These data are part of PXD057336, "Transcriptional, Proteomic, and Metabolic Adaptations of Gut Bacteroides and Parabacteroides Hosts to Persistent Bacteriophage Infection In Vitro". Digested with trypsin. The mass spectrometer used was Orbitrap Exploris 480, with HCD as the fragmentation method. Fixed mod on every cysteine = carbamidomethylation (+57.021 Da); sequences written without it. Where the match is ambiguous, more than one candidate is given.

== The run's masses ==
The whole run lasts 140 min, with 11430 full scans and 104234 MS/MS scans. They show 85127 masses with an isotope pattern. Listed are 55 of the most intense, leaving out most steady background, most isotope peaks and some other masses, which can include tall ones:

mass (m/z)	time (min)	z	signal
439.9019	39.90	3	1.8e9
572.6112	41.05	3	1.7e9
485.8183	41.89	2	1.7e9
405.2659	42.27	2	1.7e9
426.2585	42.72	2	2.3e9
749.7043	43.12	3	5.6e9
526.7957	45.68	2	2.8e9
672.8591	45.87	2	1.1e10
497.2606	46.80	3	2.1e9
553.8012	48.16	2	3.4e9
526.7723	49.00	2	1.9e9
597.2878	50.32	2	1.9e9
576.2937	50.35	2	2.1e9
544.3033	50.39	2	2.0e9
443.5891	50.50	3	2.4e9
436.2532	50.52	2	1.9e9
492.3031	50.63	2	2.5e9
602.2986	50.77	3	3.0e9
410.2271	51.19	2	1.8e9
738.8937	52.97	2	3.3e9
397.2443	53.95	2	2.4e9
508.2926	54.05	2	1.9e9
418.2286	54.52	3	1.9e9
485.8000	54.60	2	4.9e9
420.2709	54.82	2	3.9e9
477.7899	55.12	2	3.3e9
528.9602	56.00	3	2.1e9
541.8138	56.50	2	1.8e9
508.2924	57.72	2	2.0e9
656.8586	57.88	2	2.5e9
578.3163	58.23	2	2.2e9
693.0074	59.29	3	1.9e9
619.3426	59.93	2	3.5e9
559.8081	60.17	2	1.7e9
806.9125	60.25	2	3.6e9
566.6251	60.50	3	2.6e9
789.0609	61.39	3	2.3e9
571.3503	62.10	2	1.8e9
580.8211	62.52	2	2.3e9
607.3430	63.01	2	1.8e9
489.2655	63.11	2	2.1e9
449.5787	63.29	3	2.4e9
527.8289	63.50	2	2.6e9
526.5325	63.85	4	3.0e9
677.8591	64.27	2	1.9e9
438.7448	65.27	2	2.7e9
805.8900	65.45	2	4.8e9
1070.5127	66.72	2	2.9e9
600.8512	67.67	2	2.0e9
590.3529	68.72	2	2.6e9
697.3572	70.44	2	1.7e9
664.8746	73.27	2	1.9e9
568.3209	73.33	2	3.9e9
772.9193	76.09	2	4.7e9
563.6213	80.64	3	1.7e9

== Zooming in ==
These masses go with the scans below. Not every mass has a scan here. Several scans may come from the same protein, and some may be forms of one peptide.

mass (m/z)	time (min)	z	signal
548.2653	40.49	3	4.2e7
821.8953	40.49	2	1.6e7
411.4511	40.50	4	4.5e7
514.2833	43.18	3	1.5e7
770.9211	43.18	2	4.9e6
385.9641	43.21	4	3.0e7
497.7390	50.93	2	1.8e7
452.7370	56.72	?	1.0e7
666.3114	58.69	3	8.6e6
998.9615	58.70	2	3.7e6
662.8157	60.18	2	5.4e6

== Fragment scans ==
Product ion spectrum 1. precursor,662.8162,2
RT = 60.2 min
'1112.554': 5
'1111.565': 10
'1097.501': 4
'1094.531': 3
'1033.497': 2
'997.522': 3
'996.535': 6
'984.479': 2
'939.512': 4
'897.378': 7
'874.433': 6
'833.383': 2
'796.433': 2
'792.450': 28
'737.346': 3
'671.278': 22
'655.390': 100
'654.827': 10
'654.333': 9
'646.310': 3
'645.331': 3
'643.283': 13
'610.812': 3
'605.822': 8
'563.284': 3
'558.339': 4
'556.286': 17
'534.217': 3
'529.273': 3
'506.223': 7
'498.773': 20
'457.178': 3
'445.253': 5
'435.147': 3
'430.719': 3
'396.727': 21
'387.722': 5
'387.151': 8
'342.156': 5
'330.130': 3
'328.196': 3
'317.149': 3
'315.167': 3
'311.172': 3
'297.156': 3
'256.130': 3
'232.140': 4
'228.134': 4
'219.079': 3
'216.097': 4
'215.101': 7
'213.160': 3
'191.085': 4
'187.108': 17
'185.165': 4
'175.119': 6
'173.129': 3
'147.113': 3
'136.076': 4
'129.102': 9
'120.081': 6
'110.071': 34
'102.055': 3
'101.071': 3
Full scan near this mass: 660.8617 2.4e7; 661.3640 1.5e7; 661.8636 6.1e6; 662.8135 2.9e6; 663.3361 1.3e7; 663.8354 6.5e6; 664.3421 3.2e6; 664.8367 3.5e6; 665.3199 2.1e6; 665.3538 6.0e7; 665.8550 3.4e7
Putative peptide: AGVSICSLENM[+15.9949]K, 0.90
Labelled peaks: 101.071 a(2), 102.055 imm. E, 129.102 y(1)-18, 147.113 y(1), 228.134 b(3), 297.156 b(4)-18, 315.167 b(4), 737.346 y(6), 833.383 y(7)-64, 897.378 y(7), 1033.497 y(9)-64, 1097.501 y(9)
Likely also present: DVDGFHPINVGR (2+, m/z 663.33): 175.119 y(1), 215.101 b(2), 232.140 y(2), 330.130 b(3), 387.151 b(4), 445.253 y(4), 534.217 b(5), 558.339 y(5), 655.390 y(6), 671.278 b(6), 792.450 y(7), 939.512 y(8), 996.535 y(9), 1094.531 b(10), 1111.565 y(10)

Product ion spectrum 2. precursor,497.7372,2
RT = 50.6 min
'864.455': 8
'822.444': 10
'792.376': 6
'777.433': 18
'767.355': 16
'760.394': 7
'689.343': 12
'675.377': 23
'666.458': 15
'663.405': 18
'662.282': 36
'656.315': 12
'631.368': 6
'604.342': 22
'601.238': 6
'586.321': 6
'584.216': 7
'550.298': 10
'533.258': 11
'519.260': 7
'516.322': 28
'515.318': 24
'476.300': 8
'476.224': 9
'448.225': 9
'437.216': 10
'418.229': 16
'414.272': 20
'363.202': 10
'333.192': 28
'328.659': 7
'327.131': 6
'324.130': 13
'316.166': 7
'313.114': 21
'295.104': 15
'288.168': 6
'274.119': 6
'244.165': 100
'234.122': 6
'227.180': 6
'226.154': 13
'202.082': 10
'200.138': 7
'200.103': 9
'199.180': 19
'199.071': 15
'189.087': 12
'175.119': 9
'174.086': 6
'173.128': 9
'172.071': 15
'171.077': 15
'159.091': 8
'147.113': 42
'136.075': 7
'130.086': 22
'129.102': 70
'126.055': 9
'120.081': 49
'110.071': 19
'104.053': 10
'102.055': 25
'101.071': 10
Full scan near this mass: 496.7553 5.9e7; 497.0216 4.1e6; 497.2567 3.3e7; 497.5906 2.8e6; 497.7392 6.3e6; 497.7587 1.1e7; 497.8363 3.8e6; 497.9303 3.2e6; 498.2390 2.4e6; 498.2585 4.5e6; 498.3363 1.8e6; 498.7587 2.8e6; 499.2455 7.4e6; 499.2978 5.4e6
Putative peptide: AN[-17.0265]GIHADWK, 0.60
Labelled peaks: 110.071 imm. H, 129.102 y(1)-18, 130.086 y(1)-17, 147.113 y(1), 159.091 imm. W, 316.166 y(2)-17, 324.130 internal HAD, 328.659 y(5)^2, 333.192 y(2), 437.216 internal IHAD, 448.225 y(3), 476.224 b(5), 519.260 y(4), 656.315 y(5), 662.282 b(7)

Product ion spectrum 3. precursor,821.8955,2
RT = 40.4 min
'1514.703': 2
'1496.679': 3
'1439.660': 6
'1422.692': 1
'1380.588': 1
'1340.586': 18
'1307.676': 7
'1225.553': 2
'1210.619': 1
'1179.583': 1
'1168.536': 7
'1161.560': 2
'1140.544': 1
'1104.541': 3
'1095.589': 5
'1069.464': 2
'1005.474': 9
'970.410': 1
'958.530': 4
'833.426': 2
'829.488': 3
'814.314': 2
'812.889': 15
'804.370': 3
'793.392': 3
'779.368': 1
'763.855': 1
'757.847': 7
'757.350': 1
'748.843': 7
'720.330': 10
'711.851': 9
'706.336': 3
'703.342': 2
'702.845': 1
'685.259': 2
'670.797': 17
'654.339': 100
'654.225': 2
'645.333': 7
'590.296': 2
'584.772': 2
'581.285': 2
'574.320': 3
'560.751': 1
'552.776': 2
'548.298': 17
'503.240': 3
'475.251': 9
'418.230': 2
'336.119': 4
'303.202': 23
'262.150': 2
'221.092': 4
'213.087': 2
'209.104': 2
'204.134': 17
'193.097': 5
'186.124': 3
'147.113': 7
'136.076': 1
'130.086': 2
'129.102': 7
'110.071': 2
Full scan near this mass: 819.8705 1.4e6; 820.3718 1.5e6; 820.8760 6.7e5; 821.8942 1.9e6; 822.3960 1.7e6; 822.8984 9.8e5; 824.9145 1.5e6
Putative peptide: GYDPDHERVVGDVGK, 0.99
Labelled peaks: 110.071 imm. H, 129.102 y(1)-18, 130.086 y(1)-17, 136.076 imm. Y, 147.113 y(1), 186.124 y(2)-18, 193.097 a(2), 204.134 y(2), 213.087 internal DP, 221.092 b(2), 303.202 y(3), 336.119 b(3), 418.230 y(4), 475.251 y(5), 548.298 y(10)^2, 574.320 y(6), 584.772 b(10)^2, 645.333 y(12)-18^2, 654.339 y(12)^2, 670.797 b(12)^2, 685.259 b(6), 702.845 y(13)-18^2, 703.342 y(13)-17^2, 711.851 y(13)^2, 720.330 b(13)^2, 748.843 b(14)^2, 812.889 prec-18^2, 829.488 y(8), 958.530 y(9), 970.410 b(8), 1069.464 b(9), 1095.589 y(10), 1140.544 a(10), 1168.536 b(10), 1210.619 y(11), 1225.553 b(11), 1307.676 y(12), 1340.586 b(12), 1422.692 y(13), 1439.660 b(13), 1496.679 b(14)

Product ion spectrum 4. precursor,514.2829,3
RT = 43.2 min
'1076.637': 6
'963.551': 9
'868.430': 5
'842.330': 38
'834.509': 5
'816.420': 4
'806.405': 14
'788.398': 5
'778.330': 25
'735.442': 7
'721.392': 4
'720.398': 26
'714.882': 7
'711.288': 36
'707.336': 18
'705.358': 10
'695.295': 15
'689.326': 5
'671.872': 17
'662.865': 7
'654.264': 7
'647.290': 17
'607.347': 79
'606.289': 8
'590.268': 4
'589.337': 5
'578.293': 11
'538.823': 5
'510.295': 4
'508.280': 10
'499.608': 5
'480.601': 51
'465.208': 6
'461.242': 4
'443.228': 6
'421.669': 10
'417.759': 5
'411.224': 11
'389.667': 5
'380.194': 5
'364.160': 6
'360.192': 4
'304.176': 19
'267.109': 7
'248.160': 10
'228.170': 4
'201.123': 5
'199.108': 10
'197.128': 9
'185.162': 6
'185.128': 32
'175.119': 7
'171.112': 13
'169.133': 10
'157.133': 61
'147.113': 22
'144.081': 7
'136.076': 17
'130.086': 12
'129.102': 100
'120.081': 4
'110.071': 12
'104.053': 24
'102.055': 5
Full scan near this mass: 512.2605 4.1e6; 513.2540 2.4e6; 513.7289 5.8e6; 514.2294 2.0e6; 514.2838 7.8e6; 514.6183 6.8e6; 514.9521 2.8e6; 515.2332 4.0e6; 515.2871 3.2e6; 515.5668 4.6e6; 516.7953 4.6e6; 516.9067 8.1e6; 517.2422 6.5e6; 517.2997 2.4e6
Putative peptide: TPEHIEVKPVYTK, 0.99
Labelled peaks: 102.055 imm. E, 110.071 imm. H, 129.102 y(1)-18, 130.086 y(1)-17, 136.076 imm. Y, 147.113 y(1), 171.112 a(2), 199.108 b(2), 248.160 y(2), 304.176 y(5)^2, 360.192 internal PVY, 364.160 internal PEH, 380.194 internal EHI, 411.224 y(3), 417.759 y(7)^2, 461.242 internal PVYT, 465.208 b(4), 480.601 y(12)^3, 508.280 prec-18^3, 510.295 y(4), 538.823 y(9)^2, 578.293 b(5), 589.337 y(5)-18, 606.289 internal PEHIE, 607.347 y(5), 662.865 y(11)-18^2, 671.872 y(11)^2, 689.326 b(6)-18, 705.358 internal PEHIEV, 707.336 b(6), 720.398 y(12)^2, 735.442 y(6), 788.398 b(7)-18, 806.405 b(7), 834.509 y(7), 963.551 y(8), 1076.637 y(9)

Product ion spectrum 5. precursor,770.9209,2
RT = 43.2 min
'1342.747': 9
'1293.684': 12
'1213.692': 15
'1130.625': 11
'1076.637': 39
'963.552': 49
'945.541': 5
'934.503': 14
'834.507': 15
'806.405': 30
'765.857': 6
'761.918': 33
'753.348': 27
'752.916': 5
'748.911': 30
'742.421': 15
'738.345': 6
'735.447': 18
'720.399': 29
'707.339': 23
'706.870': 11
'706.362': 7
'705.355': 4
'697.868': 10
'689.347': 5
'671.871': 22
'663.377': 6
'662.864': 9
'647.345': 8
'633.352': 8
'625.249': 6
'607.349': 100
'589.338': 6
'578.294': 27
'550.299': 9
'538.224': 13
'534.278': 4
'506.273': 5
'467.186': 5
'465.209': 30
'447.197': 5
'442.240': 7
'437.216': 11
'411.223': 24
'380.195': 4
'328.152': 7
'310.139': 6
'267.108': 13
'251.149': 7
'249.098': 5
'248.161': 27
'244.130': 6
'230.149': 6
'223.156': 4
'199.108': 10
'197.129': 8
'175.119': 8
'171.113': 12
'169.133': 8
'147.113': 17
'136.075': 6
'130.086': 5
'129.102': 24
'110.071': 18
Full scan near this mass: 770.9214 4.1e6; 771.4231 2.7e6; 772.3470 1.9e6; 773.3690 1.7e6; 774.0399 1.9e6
Same neutral mass as scan 4, in a different charge state and at about the same time. Shared peaks include that scan's y(3), y(5), y(6), y(7), y(8), y(9), y(11)^2 and y(12)^2.
Putative peptide: TPEHIEVKPVYTK, 0.99
Labelled peaks: 110.071 imm. H, 129.102 y(1)-18, 130.086 y(1)-17, 136.075 imm. Y, 147.113 y(1), 169.133 internal PV-28, 171.113 a(2), 197.129 internal PV, 199.108 b(2), 223.156 internal HI-28, 230.149 y(2)-18, 248.161 y(2), 249.098 internal EH-18, 251.149 internal HI, 267.108 internal EH, 310.139 b(3)-18, 328.152 b(3), 380.195 internal EHI, 411.223 y(3), 437.216 a(4), 447.197 b(4)-18, 465.209 b(4), 550.299 a(5), 578.294 b(5), 589.338 y(5)-18, 607.349 y(5), 647.345 b(11)^2, 662.864 y(11)-18^2, 671.871 y(11)^2, 697.868 b(12)^2, 705.355 internal PEHIEV, 707.339 b(6), 720.399 y(12)^2, 735.447 y(6), 761.918 prec-18^2, 806.405 b(7), 834.507 y(7), 934.503 b(8), 945.541 y(8)-18, 963.552 y(8), 1076.637 y(9), 1130.625 b(10), 1213.692 y(10), 1293.684 b(11), 1342.747 y(11)

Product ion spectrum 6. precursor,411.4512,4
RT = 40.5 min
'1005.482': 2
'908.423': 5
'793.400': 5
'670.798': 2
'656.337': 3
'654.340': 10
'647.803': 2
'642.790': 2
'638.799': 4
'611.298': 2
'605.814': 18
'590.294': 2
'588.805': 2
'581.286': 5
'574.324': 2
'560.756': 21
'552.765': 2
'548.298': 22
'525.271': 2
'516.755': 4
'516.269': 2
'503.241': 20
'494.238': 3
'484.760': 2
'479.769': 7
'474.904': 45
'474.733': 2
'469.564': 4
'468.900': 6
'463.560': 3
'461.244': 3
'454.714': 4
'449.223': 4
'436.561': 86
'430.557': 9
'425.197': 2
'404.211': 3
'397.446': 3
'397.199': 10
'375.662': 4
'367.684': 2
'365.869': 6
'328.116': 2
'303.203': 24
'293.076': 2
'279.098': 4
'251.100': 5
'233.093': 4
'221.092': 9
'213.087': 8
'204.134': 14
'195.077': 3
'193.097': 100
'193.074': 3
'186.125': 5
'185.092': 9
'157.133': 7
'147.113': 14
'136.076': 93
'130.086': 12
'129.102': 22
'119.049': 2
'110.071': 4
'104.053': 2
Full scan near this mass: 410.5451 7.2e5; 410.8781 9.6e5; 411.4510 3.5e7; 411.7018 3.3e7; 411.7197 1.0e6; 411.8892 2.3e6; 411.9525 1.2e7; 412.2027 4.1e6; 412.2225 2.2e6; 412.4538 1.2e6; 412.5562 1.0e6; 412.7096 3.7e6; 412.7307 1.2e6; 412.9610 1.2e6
The same neutral mass as scan 3, at another charge and at about the same time. The peaks in common include scan 3's b(2), b(12)^2, y(1), y(2), y(3), y(6), y(10)^2 and y(12)^2.
Putative peptide: GYDPDHERVVGDVGK, 0.99
Labelled peaks: 110.071 imm. H, 129.102 y(1)-18, 130.086 y(1)-17, 136.076 imm. Y, 147.113 y(1), 185.092 internal DP-28, 186.125 y(2)-18, 193.097 a(2), 204.134 y(2), 213.087 internal DP, 221.092 b(2), 279.098 internal YD, 303.203 y(3), 328.116 internal DPD, 365.869 y(10)^3, 404.211 y(11)^3, 436.561 y(12)^3, 474.904 y(13)^3, 479.769 y(9)^2, 548.298 y(10)^2, 574.324 y(6), 605.814 y(11)^2, 654.340 y(12)^2, 670.798 b(12)^2

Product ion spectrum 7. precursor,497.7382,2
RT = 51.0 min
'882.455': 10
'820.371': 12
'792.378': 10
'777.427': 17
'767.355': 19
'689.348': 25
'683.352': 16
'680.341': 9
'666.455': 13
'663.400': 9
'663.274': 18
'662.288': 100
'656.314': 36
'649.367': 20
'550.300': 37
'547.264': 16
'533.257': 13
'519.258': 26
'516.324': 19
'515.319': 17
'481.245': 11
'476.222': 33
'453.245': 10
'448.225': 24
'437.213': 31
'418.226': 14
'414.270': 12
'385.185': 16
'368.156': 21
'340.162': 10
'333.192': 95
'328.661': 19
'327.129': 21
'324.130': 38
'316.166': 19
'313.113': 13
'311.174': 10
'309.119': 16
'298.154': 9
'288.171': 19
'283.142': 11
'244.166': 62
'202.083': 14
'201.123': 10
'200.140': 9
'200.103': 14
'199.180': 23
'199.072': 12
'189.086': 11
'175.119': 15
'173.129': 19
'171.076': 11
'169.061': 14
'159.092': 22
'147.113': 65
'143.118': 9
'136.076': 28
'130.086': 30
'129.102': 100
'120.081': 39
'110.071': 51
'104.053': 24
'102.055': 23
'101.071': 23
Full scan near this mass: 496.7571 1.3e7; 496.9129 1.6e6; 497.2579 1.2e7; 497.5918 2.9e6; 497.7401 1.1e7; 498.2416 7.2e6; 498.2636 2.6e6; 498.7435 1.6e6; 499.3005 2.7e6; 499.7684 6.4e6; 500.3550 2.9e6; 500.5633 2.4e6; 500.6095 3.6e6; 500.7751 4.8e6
Putative peptide: AN[-17.0265]GIHADWK, 0.70
Labelled peaks: 110.071 imm. H, 129.102 y(1)-18, 130.086 y(1)-17, 147.113 y(1), 159.092 imm. W, 169.061 b(2), 316.166 y(2)-17, 324.130 internal HAD, 328.661 y(5)^2, 333.192 y(2), 437.213 internal IHAD, 476.222 b(5), 519.258 y(4), 547.264 b(6), 656.314 y(5), 662.288 b(7)

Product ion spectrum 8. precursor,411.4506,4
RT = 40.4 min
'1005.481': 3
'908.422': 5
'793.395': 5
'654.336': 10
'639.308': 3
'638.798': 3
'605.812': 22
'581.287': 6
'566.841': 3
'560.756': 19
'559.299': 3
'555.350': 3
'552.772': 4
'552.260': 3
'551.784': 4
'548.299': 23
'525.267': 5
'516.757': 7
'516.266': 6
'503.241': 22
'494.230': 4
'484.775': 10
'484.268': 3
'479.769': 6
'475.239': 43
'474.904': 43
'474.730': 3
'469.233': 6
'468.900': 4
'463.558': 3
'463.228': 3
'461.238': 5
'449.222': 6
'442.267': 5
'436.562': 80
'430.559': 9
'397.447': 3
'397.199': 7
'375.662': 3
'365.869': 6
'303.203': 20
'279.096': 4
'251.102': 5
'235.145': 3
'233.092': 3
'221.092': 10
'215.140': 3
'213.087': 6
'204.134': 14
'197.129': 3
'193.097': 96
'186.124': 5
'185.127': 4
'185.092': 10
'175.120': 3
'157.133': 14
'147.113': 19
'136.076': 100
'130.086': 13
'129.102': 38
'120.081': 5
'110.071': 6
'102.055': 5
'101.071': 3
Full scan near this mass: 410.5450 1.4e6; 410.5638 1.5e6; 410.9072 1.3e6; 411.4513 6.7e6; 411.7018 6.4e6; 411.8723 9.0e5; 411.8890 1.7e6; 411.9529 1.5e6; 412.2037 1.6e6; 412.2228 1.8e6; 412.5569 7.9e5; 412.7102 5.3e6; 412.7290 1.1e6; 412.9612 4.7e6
The same precursor as scan 6 and at about the same time. Shared peaks include that scan's y(3), y(9)^2, y(10)^2, y(10)^3, y(11)^2, y(12)^2, y(12)^3 and y(13)^3.
Putative peptide: GYDPDHERVVGDVGK, 0.99
Labelled peaks: 102.055 imm. E, 110.071 imm. H, 129.102 y(1)-18, 130.086 y(1)-17, 136.076 imm. Y, 147.113 y(1), 185.092 internal DP-28, 186.124 y(2)-18, 193.097 a(2), 204.134 y(2), 213.087 internal DP, 221.092 b(2), 251.102 internal YD-28, 279.096 internal YD, 303.203 y(3), 365.869 y(10)^3, 436.562 y(12)^3, 474.904 y(13)^3, 475.239 y(13)^3 M+1, 479.769 y(9)^2, 548.299 y(10)^2, 605.812 y(11)^2, 654.336 y(12)^2

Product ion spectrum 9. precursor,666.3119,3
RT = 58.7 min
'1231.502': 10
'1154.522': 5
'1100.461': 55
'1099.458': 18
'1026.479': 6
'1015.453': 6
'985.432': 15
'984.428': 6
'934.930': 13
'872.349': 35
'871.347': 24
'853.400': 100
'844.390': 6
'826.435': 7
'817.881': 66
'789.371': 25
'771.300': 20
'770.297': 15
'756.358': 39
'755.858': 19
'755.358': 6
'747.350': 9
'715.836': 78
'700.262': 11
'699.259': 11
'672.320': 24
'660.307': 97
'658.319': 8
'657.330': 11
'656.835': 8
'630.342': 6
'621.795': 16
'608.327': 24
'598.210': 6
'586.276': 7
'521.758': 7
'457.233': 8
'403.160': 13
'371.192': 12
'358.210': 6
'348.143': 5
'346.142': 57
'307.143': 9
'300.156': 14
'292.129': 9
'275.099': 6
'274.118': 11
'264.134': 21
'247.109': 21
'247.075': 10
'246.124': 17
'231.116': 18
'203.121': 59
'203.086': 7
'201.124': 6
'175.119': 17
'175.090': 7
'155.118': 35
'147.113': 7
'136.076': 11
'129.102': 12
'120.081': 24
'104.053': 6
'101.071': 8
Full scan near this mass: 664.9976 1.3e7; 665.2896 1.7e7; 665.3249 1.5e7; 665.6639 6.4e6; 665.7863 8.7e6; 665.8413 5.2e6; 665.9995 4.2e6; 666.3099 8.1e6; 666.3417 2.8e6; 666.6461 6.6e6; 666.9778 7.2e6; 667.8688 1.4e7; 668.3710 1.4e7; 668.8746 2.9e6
Putative peptide: QYAGFSTAEESNAFYRR, 0.99
Labelled peaks: 101.071 a(1), 120.081 imm. F, 136.076 imm. Y, 175.119 y(1), 264.134 a(2), 274.118 b(2)-18, 275.099 b(2)-17, 292.129 b(2), 346.142 b(3)-17, 403.160 b(4)-17, 457.233 y(7)^2, 521.758 y(8)^2, 586.276 y(9)^2, 621.795 y(10)^2, 660.307 prec-18^3, 672.320 y(11)^2, 715.836 y(12)^2, 789.371 y(13)^2, 817.881 y(14)^2, 826.435 y(6), 844.390 y(15)-18^2, 853.400 y(15)^2, 934.930 y(16)^2, 1154.522 y(9)-17
Likely also present: VMDLTATCMCK (2+, m/z 665.29): 147.113 y(1), 231.116 b(2), 307.143 y(2), 598.210 y(4), 699.259 y(5), 770.297 y(6), 871.347 y(7), 984.428 y(8), 1099.458 y(9)

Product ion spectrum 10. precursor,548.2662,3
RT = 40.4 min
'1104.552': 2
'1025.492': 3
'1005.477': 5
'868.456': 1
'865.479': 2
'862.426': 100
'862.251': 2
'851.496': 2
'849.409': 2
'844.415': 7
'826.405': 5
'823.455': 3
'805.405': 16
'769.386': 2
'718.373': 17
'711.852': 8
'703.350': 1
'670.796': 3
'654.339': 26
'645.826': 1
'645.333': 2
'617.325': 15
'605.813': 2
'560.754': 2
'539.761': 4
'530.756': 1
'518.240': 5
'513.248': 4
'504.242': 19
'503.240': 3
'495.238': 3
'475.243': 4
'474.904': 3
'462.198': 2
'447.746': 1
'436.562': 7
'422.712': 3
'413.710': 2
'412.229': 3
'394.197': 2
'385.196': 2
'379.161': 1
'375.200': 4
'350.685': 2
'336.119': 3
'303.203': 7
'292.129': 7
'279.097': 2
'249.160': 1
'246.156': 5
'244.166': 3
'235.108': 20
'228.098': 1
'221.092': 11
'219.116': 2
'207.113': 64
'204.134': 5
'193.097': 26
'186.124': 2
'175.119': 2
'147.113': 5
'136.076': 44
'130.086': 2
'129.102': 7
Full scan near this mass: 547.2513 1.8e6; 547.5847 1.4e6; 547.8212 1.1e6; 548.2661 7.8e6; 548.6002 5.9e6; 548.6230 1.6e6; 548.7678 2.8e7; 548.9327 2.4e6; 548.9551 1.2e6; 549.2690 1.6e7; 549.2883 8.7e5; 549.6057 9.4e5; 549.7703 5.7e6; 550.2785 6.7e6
The same neutral mass as scan 3, in a different charge state and at about the same time. The peaks in common include that scan's b(2), b(3), b(12)^2, y(1), y(2), y(3), y(12)^2 and y(13)^2.
Putative peptide: GYDPDHERVVGDVGK, 0.99
Labelled peaks: 129.102 y(1)-18, 130.086 y(1)-17, 136.076 imm. Y, 147.113 y(1), 186.124 y(2)-18, 193.097 a(2), 204.134 y(2), 221.092 b(2), 303.203 y(3), 336.119 b(3), 436.562 y(12)^3, 474.904 y(13)^3, 475.243 y(13)^3 M+1, 605.813 y(11)^2, 645.333 y(12)-18^2, 645.826 y(12)-17^2, 654.339 y(12)^2, 670.796 b(12)^2, 711.852 y(13)^2
Likely also present: AYGSTIEEAR (2+, m/z 548.77): 175.119 y(1), 235.108 b(2), 246.156 y(2), 292.129 b(3), 375.200 y(3), 379.161 b(4), 504.242 y(4), 617.325 y(5), 718.373 y(6), 805.405 y(7), 862.426 y(8), 1025.492 y(9)

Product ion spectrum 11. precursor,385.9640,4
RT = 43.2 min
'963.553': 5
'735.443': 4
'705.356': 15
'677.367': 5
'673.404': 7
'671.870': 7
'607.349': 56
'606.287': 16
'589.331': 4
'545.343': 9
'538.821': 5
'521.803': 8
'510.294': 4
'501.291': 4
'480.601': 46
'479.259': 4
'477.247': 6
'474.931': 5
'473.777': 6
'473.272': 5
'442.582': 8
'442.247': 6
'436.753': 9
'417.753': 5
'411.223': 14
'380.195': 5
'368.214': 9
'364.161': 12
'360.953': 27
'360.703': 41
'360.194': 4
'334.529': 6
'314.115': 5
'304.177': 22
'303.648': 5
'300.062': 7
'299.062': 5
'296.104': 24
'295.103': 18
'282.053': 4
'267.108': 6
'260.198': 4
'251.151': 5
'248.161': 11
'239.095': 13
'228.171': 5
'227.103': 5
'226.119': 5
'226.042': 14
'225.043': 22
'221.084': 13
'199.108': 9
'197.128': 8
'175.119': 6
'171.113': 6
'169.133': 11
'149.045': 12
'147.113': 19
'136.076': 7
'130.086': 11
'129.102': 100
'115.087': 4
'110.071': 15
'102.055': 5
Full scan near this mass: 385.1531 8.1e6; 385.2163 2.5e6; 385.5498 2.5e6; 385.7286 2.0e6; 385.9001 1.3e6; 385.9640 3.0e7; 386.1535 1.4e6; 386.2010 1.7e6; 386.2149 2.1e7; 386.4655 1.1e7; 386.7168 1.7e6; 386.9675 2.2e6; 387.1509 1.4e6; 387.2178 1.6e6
Same neutral mass as scan 4, in a different charge state and at about the same time. Shared peaks include scan 4's y(5), y(5)^2, y(6), y(7)^2, y(8), y(9)^2, y(11)^2 and y(12)^3.
Putative peptide: TPEHIEVKPVYTK, 0.99
Labelled peaks: 102.055 imm. E, 110.071 imm. H, 129.102 y(1)-18, 130.086 y(1)-17, 136.076 imm. Y, 147.113 y(1), 171.113 a(2), 199.108 b(2), 248.161 y(2), 304.177 y(5)^2, 360.194 internal PVY, 360.703 y(12)^4, 360.953 y(12)^4 M+1, 364.161 internal PEH, 380.195 internal EHI, 411.223 y(3), 417.753 y(7)^2, 473.272 y(8)-18^2, 473.777 y(8)-18^2 M+1, 477.247 internal PEHI, 479.259 internal HIEV, 480.601 y(12)^3, 510.294 y(4), 538.821 y(9)^2, 589.331 y(5)-18, 606.287 internal PEHIE, 607.349 y(5), 671.870 y(11)^2, 705.356 internal PEHIEV, 735.443 y(6), 963.553 y(8)

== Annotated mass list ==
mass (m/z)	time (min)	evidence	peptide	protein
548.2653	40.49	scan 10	GYDPDHERVVGDVGK	methylmalonyl-CoA mutase (A0A3E4I5R5)
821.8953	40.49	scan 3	GYDPDHERVVGDVGK	methylmalonyl-CoA mutase (A0A3E4I5R5)
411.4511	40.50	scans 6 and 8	GYDPDHERVVGDVGK	methylmalonyl-CoA mutase (A0A3E4I5R5)
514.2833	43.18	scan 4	TPEHIEVKPVYTK	methylmalonyl-CoA mutase (A0A3E4I5R5)
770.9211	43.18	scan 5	TPEHIEVKPVYTK	methylmalonyl-CoA mutase (A0A3E4I5R5)
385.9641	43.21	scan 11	TPEHIEVKPVYTK	methylmalonyl-CoA mutase (A0A3E4I5R5)
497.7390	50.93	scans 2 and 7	AN[-17.0265]GIHADWK (uncertain)	methylmalonyl-CoA mutase (A0A3E4I5R5), if the peptide is right
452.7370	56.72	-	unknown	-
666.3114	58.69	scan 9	QYAGFSTAEESNAFYRR	methylmalonyl-CoA mutase (A0A3E4I5R5)
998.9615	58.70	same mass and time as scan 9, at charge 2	QYAGFSTAEESNAFYRR	methylmalonyl-CoA mutase (A0A3E4I5R5)
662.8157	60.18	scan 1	AGVSICSLENM[+15.9949]K	methylmalonyl-CoA mutase (A0A3E4I5R5)

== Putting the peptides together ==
- Scans 1, 3, 4, 5, 6, 8, 9, 10 and 11: 4 peptides of methylmalonyl-CoA mutase (DWX27_18860, A0A3E4I5R5, Bacteroides intestinalis). These scans cover residues 34-46, 82-98 and 118-144 of its 715 residues. Scans 2 and 7 may belong here too.